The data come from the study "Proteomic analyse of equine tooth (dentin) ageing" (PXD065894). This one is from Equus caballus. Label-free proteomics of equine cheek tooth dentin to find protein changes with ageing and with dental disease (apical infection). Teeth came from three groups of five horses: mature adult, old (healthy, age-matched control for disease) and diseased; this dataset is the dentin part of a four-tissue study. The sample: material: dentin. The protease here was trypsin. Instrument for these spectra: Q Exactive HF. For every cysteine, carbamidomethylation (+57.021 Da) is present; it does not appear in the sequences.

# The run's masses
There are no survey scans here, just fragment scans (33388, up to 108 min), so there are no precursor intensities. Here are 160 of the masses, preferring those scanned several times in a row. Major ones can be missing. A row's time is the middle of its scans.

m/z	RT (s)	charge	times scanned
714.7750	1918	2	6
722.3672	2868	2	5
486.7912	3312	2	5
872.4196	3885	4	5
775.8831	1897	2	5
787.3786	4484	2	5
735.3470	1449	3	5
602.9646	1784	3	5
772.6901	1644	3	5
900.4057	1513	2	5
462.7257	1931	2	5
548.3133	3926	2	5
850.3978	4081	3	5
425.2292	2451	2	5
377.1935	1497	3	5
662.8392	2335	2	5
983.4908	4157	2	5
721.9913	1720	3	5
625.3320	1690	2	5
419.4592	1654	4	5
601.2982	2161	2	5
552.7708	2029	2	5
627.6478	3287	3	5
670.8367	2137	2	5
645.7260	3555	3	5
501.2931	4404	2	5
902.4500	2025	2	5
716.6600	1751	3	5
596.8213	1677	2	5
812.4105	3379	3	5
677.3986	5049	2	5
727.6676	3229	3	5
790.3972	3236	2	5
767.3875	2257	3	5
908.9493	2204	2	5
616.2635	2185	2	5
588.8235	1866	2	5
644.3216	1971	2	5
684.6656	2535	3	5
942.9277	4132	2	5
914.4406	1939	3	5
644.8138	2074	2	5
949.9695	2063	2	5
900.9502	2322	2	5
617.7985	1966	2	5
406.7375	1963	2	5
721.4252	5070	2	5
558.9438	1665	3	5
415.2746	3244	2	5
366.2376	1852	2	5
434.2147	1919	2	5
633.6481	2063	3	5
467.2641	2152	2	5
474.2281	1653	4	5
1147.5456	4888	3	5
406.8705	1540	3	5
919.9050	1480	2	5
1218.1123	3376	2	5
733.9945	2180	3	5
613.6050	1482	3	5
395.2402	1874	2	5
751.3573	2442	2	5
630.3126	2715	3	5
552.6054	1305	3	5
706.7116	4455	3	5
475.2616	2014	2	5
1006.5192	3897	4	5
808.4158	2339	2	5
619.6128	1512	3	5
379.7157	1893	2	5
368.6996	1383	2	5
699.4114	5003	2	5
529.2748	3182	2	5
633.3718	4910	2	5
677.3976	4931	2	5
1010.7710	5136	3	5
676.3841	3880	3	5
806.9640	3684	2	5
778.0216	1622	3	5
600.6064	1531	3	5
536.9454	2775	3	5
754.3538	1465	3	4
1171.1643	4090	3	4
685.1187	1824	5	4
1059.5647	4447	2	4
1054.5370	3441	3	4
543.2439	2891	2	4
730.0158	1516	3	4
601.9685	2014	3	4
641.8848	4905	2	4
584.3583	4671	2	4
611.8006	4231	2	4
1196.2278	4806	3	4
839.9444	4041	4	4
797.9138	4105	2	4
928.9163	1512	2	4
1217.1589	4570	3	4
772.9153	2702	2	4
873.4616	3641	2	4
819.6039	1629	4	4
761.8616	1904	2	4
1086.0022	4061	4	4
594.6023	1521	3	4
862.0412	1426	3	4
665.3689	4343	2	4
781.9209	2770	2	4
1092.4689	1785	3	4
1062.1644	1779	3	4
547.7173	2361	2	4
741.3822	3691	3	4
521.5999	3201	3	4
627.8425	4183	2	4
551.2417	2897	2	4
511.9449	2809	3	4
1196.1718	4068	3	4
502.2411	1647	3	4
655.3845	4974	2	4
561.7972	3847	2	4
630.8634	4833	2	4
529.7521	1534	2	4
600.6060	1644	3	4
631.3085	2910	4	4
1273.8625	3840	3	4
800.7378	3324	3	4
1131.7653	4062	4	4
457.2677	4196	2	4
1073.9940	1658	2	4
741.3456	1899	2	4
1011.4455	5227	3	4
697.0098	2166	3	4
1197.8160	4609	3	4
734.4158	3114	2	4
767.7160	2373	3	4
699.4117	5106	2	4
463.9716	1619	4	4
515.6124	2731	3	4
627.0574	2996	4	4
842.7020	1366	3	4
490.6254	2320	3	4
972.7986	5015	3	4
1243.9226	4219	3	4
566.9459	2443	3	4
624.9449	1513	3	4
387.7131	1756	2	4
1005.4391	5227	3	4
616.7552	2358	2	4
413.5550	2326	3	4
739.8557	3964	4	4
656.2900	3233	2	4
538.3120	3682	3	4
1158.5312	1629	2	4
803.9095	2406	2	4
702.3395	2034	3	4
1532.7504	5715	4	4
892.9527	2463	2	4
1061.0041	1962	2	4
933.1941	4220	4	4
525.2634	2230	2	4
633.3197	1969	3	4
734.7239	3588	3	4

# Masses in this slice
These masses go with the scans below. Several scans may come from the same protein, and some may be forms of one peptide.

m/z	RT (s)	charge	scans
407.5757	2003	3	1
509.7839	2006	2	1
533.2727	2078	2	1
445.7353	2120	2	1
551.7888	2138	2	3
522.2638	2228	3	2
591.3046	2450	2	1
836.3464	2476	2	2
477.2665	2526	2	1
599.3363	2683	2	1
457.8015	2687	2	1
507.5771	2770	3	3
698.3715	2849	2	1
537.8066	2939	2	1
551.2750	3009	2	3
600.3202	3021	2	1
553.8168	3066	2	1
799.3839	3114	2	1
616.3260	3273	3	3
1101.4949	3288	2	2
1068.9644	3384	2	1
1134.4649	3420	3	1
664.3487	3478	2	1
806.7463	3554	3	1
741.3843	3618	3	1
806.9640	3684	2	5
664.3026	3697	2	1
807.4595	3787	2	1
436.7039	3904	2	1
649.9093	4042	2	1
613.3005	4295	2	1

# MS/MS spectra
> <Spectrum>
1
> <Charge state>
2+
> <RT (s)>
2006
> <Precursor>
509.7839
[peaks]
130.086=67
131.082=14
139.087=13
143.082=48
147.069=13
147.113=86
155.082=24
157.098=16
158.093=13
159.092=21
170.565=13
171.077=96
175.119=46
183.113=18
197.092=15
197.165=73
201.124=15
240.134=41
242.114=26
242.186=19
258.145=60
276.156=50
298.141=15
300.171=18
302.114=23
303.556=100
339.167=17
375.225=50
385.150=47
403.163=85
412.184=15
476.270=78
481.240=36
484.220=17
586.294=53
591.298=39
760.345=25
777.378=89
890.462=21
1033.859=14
Explained peaks:
147.113,y1
276.156,y2
375.225,y3
476.270,y4
591.298,y5
777.378,y6
890.462,y7
242.186,b2
130.086,y1-17
258.145,y2-18
760.345,y6-17
385.150,int WDT-18
403.163,int WDT
159.092,Imm-W
Call: KIWDTVEK - very high, 99%

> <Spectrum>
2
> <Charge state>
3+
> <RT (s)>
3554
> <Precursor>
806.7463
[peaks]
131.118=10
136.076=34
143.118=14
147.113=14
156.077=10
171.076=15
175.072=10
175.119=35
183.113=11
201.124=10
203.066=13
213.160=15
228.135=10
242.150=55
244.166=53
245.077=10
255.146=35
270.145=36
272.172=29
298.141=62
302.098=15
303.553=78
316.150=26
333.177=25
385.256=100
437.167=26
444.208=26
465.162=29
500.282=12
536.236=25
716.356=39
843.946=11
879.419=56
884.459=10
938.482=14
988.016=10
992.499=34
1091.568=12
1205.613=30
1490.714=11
Explained peaks:
175.119,y1
272.172,y2
385.256,y3
500.282,y4
716.356,y6
879.419,y7
992.499,y8
1091.568,y9
938.482,y16^2
988.016,y17^2
203.066,b2
316.150,b3
444.208,b4
255.146,y2-17
298.141,b3-18
175.072,a2
183.113,int SL-18
201.124,int SL
213.160,int VI
228.135,int QV
242.150,int LQ
245.077,int ED
136.076,Imm-Y
Call: DSLQVSTPLRN(deam)N(deam)VIYSEDLPR - very low, 35%

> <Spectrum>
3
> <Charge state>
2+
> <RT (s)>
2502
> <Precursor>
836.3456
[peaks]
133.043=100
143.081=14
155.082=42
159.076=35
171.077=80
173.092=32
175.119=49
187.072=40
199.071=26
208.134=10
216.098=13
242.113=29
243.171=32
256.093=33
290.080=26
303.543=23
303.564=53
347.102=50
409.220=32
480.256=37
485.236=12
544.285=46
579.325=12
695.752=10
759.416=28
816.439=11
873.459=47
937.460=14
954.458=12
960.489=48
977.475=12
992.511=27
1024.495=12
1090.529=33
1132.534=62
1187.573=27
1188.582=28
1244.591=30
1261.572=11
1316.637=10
Explained peaks:
175.119,y1
409.220,y3
480.256,y4
579.325,y5
937.460,y9
1024.495,y10
187.072,b2
347.102,b3
759.416,y7-64
816.439,y8-64
873.459,y9-64
960.489,y10-64
1132.534,y12-64
159.076,a2
133.043,Imm-C(cam)
Call: DACEGDSGGPM(ox)VASFR - low, 60%; DACEGDSGGP(ox)MVASFR - very low, 35%
These differ only in where the modification sits.

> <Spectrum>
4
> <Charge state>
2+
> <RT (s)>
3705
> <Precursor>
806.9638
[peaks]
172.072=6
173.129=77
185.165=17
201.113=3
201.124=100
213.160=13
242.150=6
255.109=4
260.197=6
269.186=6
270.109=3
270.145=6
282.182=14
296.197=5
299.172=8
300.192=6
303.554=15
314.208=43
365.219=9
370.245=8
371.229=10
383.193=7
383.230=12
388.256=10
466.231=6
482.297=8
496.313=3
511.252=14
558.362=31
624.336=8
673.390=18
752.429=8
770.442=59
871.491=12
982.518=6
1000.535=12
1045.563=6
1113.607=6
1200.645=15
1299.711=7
Explained peaks:
260.197,y2
388.256,y3
558.362,y5
673.390,y6
770.442,y7
871.491,y8
1000.535,y9
1113.607,y10
1200.645,y11
1299.711,y12
201.124,b2
314.208,b3
370.245,y3-18
371.229,y3-17
752.429,y7-18
982.518,y9-18
296.197,b3-18
482.297,b5-18
173.129,a2
185.165,int VI-28
213.160,int VI
242.150,int IQ
270.109,int PDG
282.182,int IVS-18
299.172,int GIQ
300.192,int IVS
383.193,int PDGI
511.252,int PDGIQ
624.336,int PDGIQI
Call: TVIVSIETPDGIQIK - very high, 99%

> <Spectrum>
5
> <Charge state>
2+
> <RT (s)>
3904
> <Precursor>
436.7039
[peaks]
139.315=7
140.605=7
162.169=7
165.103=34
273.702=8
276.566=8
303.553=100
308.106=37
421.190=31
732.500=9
Explained peaks: nothing assigned
Call: unidentified

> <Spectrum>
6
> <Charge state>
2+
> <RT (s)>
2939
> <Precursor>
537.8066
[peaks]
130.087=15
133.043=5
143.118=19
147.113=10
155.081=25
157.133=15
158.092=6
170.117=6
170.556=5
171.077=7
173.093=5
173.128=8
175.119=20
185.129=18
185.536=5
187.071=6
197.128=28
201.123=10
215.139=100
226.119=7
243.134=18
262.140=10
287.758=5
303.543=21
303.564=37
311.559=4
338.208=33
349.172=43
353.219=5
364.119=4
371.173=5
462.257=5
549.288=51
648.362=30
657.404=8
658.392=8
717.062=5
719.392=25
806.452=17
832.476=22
Explained peaks:
147.113,y1
262.140,y2
349.172,y3
462.257,y4
549.288,y5
648.362,y6
719.392,y7
832.476,y8
243.134,b2
130.087,y1-17
338.208,b3-18
215.139,a2
157.133,int LA-28
173.128,int SL-28
185.129,int LA
201.123,int SL
Call: EILAVSLSDK - very high, 99%

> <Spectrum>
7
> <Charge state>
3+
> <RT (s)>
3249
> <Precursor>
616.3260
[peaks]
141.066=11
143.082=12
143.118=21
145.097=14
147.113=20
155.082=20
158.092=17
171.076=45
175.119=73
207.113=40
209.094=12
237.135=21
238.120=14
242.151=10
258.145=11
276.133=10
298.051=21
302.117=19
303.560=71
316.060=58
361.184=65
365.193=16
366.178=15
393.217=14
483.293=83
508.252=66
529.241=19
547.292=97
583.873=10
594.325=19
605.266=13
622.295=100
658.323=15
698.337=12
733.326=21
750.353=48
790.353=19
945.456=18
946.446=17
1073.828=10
Explained peaks:
147.113,y1
393.217,y3
547.292,y5
237.135,b2
366.178,b3
529.241,b4
790.353,b6
946.446,b8
483.293,y5-64
658.323,y6-17
Call: VHQ(deam)YFNVGLIQPGM(ox)VK - low, 50%; VHQ(deam)YFNVGLIQP(ox)GMVK - low, 40%; VHQYFN(deam)VGLIQPGM(ox)VK - very low, 5%
These differ only in where the modification sits.

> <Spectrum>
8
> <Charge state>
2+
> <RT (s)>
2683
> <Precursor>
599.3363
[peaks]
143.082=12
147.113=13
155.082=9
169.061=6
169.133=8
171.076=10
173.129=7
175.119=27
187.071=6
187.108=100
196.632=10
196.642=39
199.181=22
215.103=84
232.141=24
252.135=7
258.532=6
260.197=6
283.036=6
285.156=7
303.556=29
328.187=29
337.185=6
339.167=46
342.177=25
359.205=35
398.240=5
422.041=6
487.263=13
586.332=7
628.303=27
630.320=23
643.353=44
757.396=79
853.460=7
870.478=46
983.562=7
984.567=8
Explained peaks:
175.119,y1
359.205,y3
487.263,y4
586.332,y5
643.353,y6
757.396,y7
870.478,y8
983.562,y9
215.103,b2
328.187,b3
342.177,y3-17
285.156,y5-17^2
853.460,y8-17
187.108,a2
398.240,int LLNG
984.567,y9 M+1
Call: DVLLNGVQPSR - very high, 99%

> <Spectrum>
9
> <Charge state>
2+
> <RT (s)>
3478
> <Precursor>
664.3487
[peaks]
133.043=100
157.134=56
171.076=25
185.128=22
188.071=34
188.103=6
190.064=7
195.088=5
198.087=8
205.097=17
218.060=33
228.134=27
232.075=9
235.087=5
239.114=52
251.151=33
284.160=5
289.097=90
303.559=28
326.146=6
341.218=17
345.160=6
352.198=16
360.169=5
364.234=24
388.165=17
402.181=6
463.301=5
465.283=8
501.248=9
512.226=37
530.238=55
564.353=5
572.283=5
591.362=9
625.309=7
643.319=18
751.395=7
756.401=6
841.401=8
Explained peaks:
205.097,y1
530.238,y4
643.319,y5
756.401,y6
185.128,b2
345.160,b3
402.181,b4
572.283,b6
512.226,y4-18
625.309,y5-18
157.134,a2
228.134,int GAV
289.097,int ACG
326.146,int HTS
341.218,int GAVL
352.198,int IHT
364.234,int LIH
388.165,int CGAV
463.301,int VLIH
465.283,int LIHT
133.043,Imm-C(cam)
Call: LACGAVLIHTSW - very high, 99%

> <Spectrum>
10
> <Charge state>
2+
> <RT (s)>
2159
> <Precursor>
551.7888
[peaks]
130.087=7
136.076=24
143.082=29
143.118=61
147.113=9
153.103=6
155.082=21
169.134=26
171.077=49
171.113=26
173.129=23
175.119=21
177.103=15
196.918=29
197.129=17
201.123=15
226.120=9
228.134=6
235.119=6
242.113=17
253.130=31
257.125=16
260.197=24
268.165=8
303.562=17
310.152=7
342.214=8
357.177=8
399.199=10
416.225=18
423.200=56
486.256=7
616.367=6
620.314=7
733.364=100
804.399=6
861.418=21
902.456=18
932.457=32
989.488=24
Explained peaks:
147.113,y1
260.197,y2
616.367,y5
902.456,y8
989.488,y9
201.123,b2
130.087,y1-17
486.256,y4-17
173.129,a2
Call: ISN(deam)GNIQDLK - moderate, 75%; ISNGN(deam)IQDLK - very low, 10%
These differ only in where the modification sits.

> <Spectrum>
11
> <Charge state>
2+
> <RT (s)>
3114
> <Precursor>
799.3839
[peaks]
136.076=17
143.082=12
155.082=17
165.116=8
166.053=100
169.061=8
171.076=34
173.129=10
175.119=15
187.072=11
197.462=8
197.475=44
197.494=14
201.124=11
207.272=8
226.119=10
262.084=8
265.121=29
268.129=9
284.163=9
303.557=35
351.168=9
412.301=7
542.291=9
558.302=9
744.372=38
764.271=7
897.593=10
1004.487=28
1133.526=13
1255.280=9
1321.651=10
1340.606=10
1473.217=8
Explained peaks:
166.053,y1
265.121,y2
558.302,b5
744.372,b7
1004.487,b9
1133.526,b10
201.124,y2-64
187.072,int AD
136.076,Imm-Y
Call: KGICVADPYEVTVM(ox) - high, 90%

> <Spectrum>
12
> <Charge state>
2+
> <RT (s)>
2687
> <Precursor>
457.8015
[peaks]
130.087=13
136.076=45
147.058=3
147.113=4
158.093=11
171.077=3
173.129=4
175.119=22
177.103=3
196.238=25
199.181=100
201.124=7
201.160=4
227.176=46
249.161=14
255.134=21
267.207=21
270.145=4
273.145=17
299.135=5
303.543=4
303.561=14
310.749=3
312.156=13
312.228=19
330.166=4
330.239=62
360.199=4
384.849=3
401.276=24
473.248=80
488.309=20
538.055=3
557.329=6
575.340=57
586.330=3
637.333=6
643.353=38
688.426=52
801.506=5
Explained peaks:
147.113,y1
488.309,y4
575.340,y5
688.426,y6
801.506,y7
227.176,b2
130.087,y1-17
557.329,y5-18
199.181,a2
Call: ILISLLDK - low, 45%; LILSLDLK - low, 40%
More than one peptide fits the precursor and some of the fragments.

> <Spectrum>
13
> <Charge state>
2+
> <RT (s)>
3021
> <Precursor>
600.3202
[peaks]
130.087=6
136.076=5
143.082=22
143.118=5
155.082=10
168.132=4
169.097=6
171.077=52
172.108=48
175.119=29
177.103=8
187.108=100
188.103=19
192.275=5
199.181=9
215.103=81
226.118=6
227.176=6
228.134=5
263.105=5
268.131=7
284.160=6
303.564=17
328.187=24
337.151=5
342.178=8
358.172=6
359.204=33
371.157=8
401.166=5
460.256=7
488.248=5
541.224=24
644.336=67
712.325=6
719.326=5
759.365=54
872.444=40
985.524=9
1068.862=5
Relative to scan 8, the neutral mass is about 1.97 Da heavier. Shared peaks include that scan's b2, b3, y1 and y3. Shifted by that mass: scan 8's y7 to 759.365, y8 to 872.444, y9 to 985.524.
Explained peaks:
175.119,y1
359.204,y3
488.248,y4
644.336,y6
759.365,y7
872.444,y8
985.524,y9
215.103,b2
328.187,b3
342.178,y3-17
187.108,a2
199.181,int LL-28
227.176,int LL
401.166,int N(deam)GVQ(deam)
Call: DVLLN(deam)GVQ(deam)PSR - very high, 99%

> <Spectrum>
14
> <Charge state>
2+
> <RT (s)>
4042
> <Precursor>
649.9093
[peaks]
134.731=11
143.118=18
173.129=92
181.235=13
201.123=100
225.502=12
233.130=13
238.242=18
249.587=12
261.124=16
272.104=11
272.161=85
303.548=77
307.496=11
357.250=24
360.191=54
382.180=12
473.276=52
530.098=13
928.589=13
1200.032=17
Explained peaks:
357.250,y3
928.589,y8
201.123,b2
272.161,b3
173.129,a2
233.130,int PY-28
261.124,int PY
360.191,int VPY
473.276,int PYVI
Call: SLAVPYVIVPLK - moderate, 75%

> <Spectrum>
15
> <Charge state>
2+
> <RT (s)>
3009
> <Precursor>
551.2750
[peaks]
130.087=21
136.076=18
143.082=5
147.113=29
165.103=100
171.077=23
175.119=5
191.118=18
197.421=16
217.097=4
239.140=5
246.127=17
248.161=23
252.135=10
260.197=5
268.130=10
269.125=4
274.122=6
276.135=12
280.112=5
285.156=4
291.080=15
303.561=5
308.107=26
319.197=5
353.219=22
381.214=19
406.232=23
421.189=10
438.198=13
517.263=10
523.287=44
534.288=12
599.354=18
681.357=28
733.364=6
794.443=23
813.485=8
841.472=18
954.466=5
Explained peaks:
147.113,y1
248.161,y2
319.197,y3
406.232,y4
534.288,y5
681.357,y6
794.443,y7
954.466,y8
308.107,b2
421.189,b3
130.087,y1-17
517.263,y5-17
280.112,a2
Call: FCLFQSATK - very high, 99%

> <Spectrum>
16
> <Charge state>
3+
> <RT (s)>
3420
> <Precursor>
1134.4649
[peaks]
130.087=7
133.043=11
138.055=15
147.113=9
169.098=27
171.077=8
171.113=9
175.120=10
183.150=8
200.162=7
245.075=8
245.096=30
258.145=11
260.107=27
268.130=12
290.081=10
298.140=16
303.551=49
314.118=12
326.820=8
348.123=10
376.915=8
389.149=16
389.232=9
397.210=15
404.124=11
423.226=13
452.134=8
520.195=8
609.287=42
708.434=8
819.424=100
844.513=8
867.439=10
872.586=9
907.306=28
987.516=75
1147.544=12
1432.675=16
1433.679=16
Explained peaks:
147.113,y1
423.226,y3
609.287,y5
819.424,y7
987.516,y9
1147.544,y10
1432.675,y13
260.107,b2
389.149,b3
130.087,y1-17
258.145,y2-18
169.098,int PA
171.113,int IG
245.075,int DE
245.096,int PM(ox)
290.081,int CE
397.210,int PIGE
404.124,int CQD
133.043,Imm-C(cam)
1433.679,y13 M+1
Call: VCELDENN(deam)SPM(ox)CVCQDPTSCPAPIGEFEK as its M+1 isotope - very low, 20%; VCELDEN(deam)NSPM(ox)CVCQDPTSCPAPIGEFEK as its M+1 isotope - very low, 20%; VCELDEN(deam)N(deam)SPM(ox)CVCQDPTSCPAPIGEFEK - very low, 15%; VCELDENN(deam)SPM(ox)CVCQ(deam)DPTSCPAPIGEFEK - very low, 10%

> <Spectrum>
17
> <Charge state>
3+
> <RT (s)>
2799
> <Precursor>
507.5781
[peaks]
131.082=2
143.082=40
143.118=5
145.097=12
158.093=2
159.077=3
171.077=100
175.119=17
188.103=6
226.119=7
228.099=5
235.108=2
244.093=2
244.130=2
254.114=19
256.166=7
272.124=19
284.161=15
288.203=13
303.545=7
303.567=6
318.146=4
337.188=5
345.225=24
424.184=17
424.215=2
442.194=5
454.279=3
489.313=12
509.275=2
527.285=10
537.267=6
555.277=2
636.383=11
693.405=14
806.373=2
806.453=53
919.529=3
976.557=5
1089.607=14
Explained peaks: nothing assigned
Call: no reliable match

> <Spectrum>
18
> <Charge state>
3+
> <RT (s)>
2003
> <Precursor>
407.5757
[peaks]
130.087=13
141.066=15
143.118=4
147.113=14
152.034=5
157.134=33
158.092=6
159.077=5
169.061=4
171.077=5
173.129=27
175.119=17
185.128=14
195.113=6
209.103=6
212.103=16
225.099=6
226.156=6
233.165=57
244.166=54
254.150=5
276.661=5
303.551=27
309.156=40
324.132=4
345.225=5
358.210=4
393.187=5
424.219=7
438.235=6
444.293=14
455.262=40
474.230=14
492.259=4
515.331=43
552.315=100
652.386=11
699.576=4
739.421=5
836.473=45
Explained peaks:
175.119,y1
345.225,y3
444.293,y4
515.331,y5
652.386,y6
739.421,y7
836.473,y8
185.128,b2
158.092,y1-17
254.150,b3-18
157.134,a2
244.166,a3
393.187,int PSHA
492.259,int PSHAV
Call: LASIPSHAVVAR - very high, 99%

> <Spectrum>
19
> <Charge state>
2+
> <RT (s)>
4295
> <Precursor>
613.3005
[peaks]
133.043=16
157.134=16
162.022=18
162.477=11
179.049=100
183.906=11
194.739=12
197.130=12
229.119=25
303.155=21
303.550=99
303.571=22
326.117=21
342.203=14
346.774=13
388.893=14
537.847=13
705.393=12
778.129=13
Explained peaks:
179.049,y1
326.117,y2
229.119,b2
342.203,b3
133.043,Imm-C(cam)
Call: VELLYNPAFC - high, 85%

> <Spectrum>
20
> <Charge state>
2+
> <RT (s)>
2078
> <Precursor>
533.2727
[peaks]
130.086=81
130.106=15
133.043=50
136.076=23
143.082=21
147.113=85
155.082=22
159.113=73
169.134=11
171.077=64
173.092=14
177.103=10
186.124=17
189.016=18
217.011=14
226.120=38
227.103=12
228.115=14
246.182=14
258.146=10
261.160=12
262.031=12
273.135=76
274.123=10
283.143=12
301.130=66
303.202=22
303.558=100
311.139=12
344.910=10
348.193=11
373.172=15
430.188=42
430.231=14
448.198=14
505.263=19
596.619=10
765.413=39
Explained peaks:
147.113,y1
246.182,y2
303.202,y3
505.263,y5
765.413,y7
301.130,b2
448.198,b3
130.086,y1-17
430.188,b3-18
373.172,b6-18^2
273.135,a2
261.160,int FI
283.143,int YF-28
311.139,int YF
348.193,int FIS
136.076,Imm-Y
Call: HYFISDGVK - very high, 99%

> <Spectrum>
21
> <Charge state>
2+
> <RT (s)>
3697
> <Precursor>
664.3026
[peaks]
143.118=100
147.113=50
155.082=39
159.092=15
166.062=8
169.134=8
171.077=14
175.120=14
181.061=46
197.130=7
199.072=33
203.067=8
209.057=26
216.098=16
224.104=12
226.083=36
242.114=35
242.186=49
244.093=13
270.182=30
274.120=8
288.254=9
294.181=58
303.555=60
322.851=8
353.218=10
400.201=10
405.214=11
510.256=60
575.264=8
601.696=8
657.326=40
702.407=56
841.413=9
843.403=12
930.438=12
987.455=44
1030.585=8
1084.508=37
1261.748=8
Explained peaks:
147.113,y1
294.181,y2
510.256,y4
657.326,y5
843.403,y6
930.438,y7
987.455,y8
1084.508,y9
244.093,b2
405.214,y3-18
226.083,b2-18
216.098,a2
224.104,int PGS-18
242.114,int PGS
575.264,int PGSWF
159.092,Imm-W
Call: ENPGSWFSEFK - very high, 99%

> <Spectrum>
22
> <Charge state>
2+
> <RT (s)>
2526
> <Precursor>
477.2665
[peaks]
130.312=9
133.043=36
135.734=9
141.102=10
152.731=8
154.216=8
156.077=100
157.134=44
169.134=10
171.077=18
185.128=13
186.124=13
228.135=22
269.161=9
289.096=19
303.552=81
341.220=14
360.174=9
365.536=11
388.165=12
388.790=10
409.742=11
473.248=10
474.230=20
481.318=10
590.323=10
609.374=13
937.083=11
Against scan 9, this peptide measures about 374.16 Da lighter. The peaks in common include that scan's b2. Shifted by that mass: scan 9's y4 to 156.077 (y1 here), y5 to 269.161 (y2 here).
Explained peaks:
156.077,y1
269.161,y2
481.318,y4
609.374,y6
185.128,b2
157.134,a2
228.135,int GAV
289.096,int ACG
341.220,int GAVL
388.165,int CGAV
133.043,Imm-C(cam)
Call: LACGAVLIH - very high, 99%

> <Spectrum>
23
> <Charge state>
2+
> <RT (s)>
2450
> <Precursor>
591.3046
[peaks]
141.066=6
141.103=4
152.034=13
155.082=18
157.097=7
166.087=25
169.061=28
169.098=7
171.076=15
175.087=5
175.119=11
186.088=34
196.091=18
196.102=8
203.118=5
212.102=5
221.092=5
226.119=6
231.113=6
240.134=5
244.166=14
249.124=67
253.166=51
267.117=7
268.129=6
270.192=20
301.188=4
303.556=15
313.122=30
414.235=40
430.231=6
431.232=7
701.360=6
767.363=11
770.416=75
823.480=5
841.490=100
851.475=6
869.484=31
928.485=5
Explained peaks:
166.087,y1
313.122,y2
270.192,b2
770.416,b8
869.484,b9
249.124,y2-64
253.166,b2-17
851.475,b9-18
841.490,a9
Call: IRPSTGTGVM(ox)F - moderate, 80%

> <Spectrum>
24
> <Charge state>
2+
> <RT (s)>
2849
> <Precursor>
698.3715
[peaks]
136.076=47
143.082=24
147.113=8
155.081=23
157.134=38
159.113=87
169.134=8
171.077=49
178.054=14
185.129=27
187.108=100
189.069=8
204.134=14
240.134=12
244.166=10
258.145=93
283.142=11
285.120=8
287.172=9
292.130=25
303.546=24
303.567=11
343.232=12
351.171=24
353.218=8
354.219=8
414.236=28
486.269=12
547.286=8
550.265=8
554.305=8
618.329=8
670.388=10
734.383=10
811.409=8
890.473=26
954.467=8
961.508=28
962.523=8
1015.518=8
Explained peaks:
147.113,y1
204.134,y2
351.171,y3
550.265,y5
734.383,y7
954.467,y9
187.108,b2
258.145,b3
287.172,y3-64
486.269,y5-64
670.388,y7-64
890.473,y9-64
961.508,y10-64
240.134,b3-18
353.218,b4-18
159.113,a2
157.134,int AI-28
185.129,int AI
292.130,int AGY
136.076,Imm-Y
Call: SVAIAGYALAQM(ox)GK - very high, 99%

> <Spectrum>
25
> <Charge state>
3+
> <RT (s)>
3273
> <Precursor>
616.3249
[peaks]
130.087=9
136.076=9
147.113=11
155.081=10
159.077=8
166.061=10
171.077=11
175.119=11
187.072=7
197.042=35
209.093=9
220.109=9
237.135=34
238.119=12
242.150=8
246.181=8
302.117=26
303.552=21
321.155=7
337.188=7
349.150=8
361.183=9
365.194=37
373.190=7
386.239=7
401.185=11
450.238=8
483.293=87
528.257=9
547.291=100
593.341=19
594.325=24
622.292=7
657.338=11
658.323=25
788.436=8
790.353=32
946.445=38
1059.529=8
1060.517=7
Explained peaks:
147.113,y1
246.181,y2
450.238,y4
547.291,y5
788.436,y7
237.135,b2
365.194,b3
528.257,b4
790.353,b6
946.445,b8
1059.529,b9
130.087,y1-17
386.239,y4-64
483.293,y5-64
658.323,y6-17
155.081,int PG
242.150,int IQ
302.117,int PGM(ox)
401.185,int PGM(ox)V
136.076,Imm-Y
Call: VHQYFN(deam)VGLIQPGM(ox)VK - low, 50%; VHQYFN(deam)VGLIQP(ox)GMVK - low, 45%
These differ only in where the modification sits.

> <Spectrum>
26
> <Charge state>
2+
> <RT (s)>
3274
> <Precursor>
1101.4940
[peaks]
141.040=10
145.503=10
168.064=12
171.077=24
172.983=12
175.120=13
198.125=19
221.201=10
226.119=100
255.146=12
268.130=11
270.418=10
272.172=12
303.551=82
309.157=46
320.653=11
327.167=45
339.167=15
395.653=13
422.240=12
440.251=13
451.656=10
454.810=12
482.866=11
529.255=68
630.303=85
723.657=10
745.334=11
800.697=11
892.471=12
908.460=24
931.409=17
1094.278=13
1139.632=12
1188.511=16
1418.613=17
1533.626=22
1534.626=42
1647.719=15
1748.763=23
Explained peaks: nothing assigned
Call: unknown

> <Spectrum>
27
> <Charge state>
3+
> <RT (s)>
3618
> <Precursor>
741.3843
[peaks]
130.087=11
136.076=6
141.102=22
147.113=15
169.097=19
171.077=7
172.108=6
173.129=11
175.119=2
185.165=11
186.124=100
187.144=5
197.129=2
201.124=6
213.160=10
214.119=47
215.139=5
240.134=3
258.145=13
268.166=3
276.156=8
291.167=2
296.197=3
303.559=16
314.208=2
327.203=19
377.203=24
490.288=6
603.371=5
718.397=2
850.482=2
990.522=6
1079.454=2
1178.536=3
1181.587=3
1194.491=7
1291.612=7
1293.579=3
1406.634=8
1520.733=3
Explained peaks:
147.113,y1
276.156,y2
377.203,y3
490.288,y4
603.371,y5
718.397,y6
214.119,b2
327.203,b3
130.087,y1-17
258.145,y2-18
186.124,a2
173.129,int VT-28
185.165,int VL-28
187.144,int TL-28
197.129,int TL-18
201.124,int VT
213.160,int VL
215.139,int TL
296.197,int LVT-18
314.208,int LVT
136.076,Imm-Y
Call: NVLVTLYERDEGNN(deam)LLTEK as its M+1 isotope - moderate, 80%; NVLVTLYERDEGN(deam)N(deam)LLTEK - very low, 5%
A deamidated peptide is hard to tell from a heavier isotope of the unmodified one.

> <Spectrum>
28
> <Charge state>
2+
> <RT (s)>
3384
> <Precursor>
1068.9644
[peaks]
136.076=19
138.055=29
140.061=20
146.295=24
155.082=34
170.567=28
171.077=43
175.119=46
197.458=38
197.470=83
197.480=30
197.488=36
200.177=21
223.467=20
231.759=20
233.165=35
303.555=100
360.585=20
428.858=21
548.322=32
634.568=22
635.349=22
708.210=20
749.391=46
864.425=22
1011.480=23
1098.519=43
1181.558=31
Explained peaks:
175.119,y1
548.322,y4
635.349,y5
749.391,y6
864.425,y7
1011.480,y8
1098.519,y9
1181.558,y10-64
233.165,a2
136.076,Imm-Y
Call: FLGSNDEEM(ox)SFDNSPYIR - high, 90%

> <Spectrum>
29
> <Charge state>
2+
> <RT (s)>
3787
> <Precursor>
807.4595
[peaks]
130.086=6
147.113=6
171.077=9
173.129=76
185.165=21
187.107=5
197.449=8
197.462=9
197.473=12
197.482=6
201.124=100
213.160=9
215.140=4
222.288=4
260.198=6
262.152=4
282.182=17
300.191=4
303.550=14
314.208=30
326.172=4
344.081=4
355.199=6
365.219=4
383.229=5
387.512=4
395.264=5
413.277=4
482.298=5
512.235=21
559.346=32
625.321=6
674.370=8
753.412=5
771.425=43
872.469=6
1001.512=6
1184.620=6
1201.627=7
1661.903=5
Compared with scan 4, the neutral mass is about 0.99 Da heavier. The peaks in common include scan 4's b2, b3 and y2. Moved by the same mass: that scan's y5 to 559.346, y6 to 674.370, y7 to 771.425, y8 to 872.469, y9 to 1001.512.
Explained peaks:
147.113,y1
260.198,y2
559.346,y5
674.370,y6
771.425,y7
872.469,y8
1001.512,y9
1201.627,y11
201.124,b2
314.208,b3
413.277,b4
130.086,y1-17
753.412,y7-18
395.264,b4-18
482.298,b5-18
173.129,a2
185.165,int VI-28
187.107,int VS
213.160,int VI
282.182,int IVS-18
300.191,int IVS
512.235,int PDGIQ(deam)
625.321,int PDGIQ(deam)I
Call: TVIVSIETPDGIQ(deam)IK - high, 95%

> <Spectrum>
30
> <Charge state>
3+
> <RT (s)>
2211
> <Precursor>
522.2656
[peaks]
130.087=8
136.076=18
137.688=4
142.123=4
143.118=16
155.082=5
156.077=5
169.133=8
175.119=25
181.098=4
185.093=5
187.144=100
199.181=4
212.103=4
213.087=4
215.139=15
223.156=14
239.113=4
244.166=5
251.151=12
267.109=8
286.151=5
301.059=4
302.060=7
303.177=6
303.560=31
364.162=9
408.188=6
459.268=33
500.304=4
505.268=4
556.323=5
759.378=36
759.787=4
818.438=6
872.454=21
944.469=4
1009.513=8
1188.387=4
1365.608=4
Explained peaks:
175.119,y1
303.177,y2
459.268,y4
759.378,y7
872.454,y8
1009.513,y9
505.268,y9^2
215.139,b2
286.151,y2-17
187.144,a2
185.093,int DP-28
213.087,int DP
223.156,int HL-28
239.113,int EH-28
251.151,int HL
267.109,int EH
364.162,int PEH
Call: TLDPEHLGQN(deam)GVQR - high, 95%; TLDPEHLGQ(deam)NGVQR - very low, 5%
These differ only in where the modification sits.

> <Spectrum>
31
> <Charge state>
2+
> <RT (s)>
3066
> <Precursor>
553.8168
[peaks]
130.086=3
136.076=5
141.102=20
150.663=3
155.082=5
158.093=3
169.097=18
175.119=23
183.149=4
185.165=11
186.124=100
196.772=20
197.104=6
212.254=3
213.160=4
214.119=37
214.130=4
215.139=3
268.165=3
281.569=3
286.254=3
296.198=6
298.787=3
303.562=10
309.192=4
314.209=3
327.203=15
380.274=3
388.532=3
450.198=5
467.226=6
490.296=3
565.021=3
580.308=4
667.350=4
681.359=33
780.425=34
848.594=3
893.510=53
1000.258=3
Explained peaks:
175.119,y1
467.226,y3
580.308,y4
681.359,y5
780.425,y6
893.510,y7
214.119,b2
327.203,b3
158.093,y1-17
450.198,y3-17
309.192,b3-18
186.124,a2
185.165,int VL-28
213.160,int VL
215.139,int TL
296.198,int LVT-18
314.209,int LVT
136.076,Imm-Y
Call: NVLVTLYER - very high, 99%

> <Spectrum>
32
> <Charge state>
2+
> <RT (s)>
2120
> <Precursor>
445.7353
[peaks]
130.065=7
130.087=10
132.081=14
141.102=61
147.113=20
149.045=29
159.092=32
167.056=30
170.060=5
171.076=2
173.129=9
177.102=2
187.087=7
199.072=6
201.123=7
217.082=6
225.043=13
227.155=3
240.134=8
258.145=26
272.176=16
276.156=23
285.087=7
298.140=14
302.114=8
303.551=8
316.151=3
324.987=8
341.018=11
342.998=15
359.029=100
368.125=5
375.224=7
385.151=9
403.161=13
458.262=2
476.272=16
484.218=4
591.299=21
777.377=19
Compared with scan 1, the neutral mass is about 128.10 Da lighter. Recurring here: scan 1's y1, y2, y3, y4, y5 and y6.
Explained peaks:
147.113,y1
276.156,y2
375.224,y3
476.272,y4
591.299,y5
777.377,y6
130.087,y1-17
258.145,y2-18
458.262,y4-18
272.176,a2
298.140,int DTV-18
316.151,int DTV
385.151,int WDT-18
403.161,int WDT
159.092,Imm-W
Call: IWDTVEK - very high, 99%

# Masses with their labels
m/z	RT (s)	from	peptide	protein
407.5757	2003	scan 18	LASIPSHAVVAR	TF
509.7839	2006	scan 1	KIWDTVEK	Complement C3 (A0A9L0RG95)
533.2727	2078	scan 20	HYFISDGVK	Complement C3 (A0A9L0RG95)
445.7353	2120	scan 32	IWDTVEK	Complement C3 (A0A9L0RG95)
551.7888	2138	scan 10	ISN(deam)GNIQDLK (site uncertain)	BPIFA2
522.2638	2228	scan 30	TLDPEHLGQN(deam)GVQR (site uncertain)	Complement C3 (A0A9L0RG95)
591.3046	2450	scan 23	IRPSTGTGVM(ox)F (uncertain)	PROS1, if the peptide is right
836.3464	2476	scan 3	DACEGDSGGPM(ox)VASFR (site uncertain)	PROC
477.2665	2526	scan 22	LACGAVLIH	PROC
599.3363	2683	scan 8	DVLLNGVQPSR	Complement C3 (A0A9L0RG95)
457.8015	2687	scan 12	ILISLLDK (only a guess)	-
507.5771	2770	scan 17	unlabelled	-
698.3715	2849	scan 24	SVAIAGYALAQM(ox)GK	Complement C3 (A0A9L0RG95)
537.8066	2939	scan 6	EILAVSLSDK	Complement C3 (A0A9L0RG95)
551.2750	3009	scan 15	FCLFQSATK	TF
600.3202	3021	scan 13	DVLLN(deam)GVQ(deam)PSR	Complement C3 (A0A9L0RG95)
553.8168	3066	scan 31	NVLVTLYER	SPARC
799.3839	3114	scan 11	KGICVADPYEVTVM(ox)	Complement C3 (A0A9L0RG95)
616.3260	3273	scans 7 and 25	VHQYFN(deam)VGLIQPGM(ox)VK (site uncertain)	Complement C3 (A0A9L0RG95)
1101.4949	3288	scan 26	unlabelled	-
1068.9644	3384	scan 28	FLGSNDEEM(ox)SFDNSPYIR	COL5A1
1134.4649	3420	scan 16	VCELDENN(deam)SPM(ox)CVCQDPTSCPAPIGEFEK as its M+1 isotope (only a guess)	SPARC, if the peptide is right
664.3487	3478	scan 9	LACGAVLIHTSW	PROC
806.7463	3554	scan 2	DSLQVSTPLRN(deam)N(deam)VIYSEDLPR (only a guess)	PROS1, if the peptide is right
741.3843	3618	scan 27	NVLVTLYERDEGNN(deam)LLTEK as its M+1 isotope (uncertain)	SPARC
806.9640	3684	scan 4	TVIVSIETPDGIQIK	Complement C3 (A0A9L0RG95)
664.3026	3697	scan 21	ENPGSWFSEFK	COL5A1
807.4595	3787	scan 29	TVIVSIETPDGIQ(deam)IK	Complement C3 (A0A9L0RG95)
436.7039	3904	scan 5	unlabelled	-
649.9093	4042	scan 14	SLAVPYVIVPLK (uncertain)	Complement C3 (A0A9L0RG95), if the peptide is right
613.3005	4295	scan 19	VELLYNPAFC	Complement C3 (A0A9L0RG95)

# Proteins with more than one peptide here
- Scans 1, 4, 6, 7, 8, 11, 13, 19, 20, 24, 25, 29, 30 and 32: 11 peptides of Complement C3 (C3, A0A9L0RG95). These scans cover residues 235-249, 378-388, 687-694, 876-899, 937-946, 991-999, 1019-1032, 1261-1274 and 1536-1551 of its 1736 residues. Scan 14 may belong here too.
- Scans 3, 9 and 22: 3 peptides of Vitamin K-dependent protein C (PROC, A0A5F5PZL5). These scans cover residues 460-471 and 616-631 of its 681 residues.
- Scans 15 and 18: 2 peptides of Serotransferrin (TF, P27425). These scans cover residues 264-275 and 646-654 of its 706 residues.
- Scans 21 and 28: 2 peptides of Collagen type V alpha 1 chain (COL5A1, A0A5F5PRZ7). These scans cover residues 1703-1713 and 1771-1788 of its 1843 residues.
- Scans 27 and 31: 2 peptides of SPARC (SPARC, F7APH4). These scans cover residues 256-274 of its 386 residues. Scan 16 may belong here too.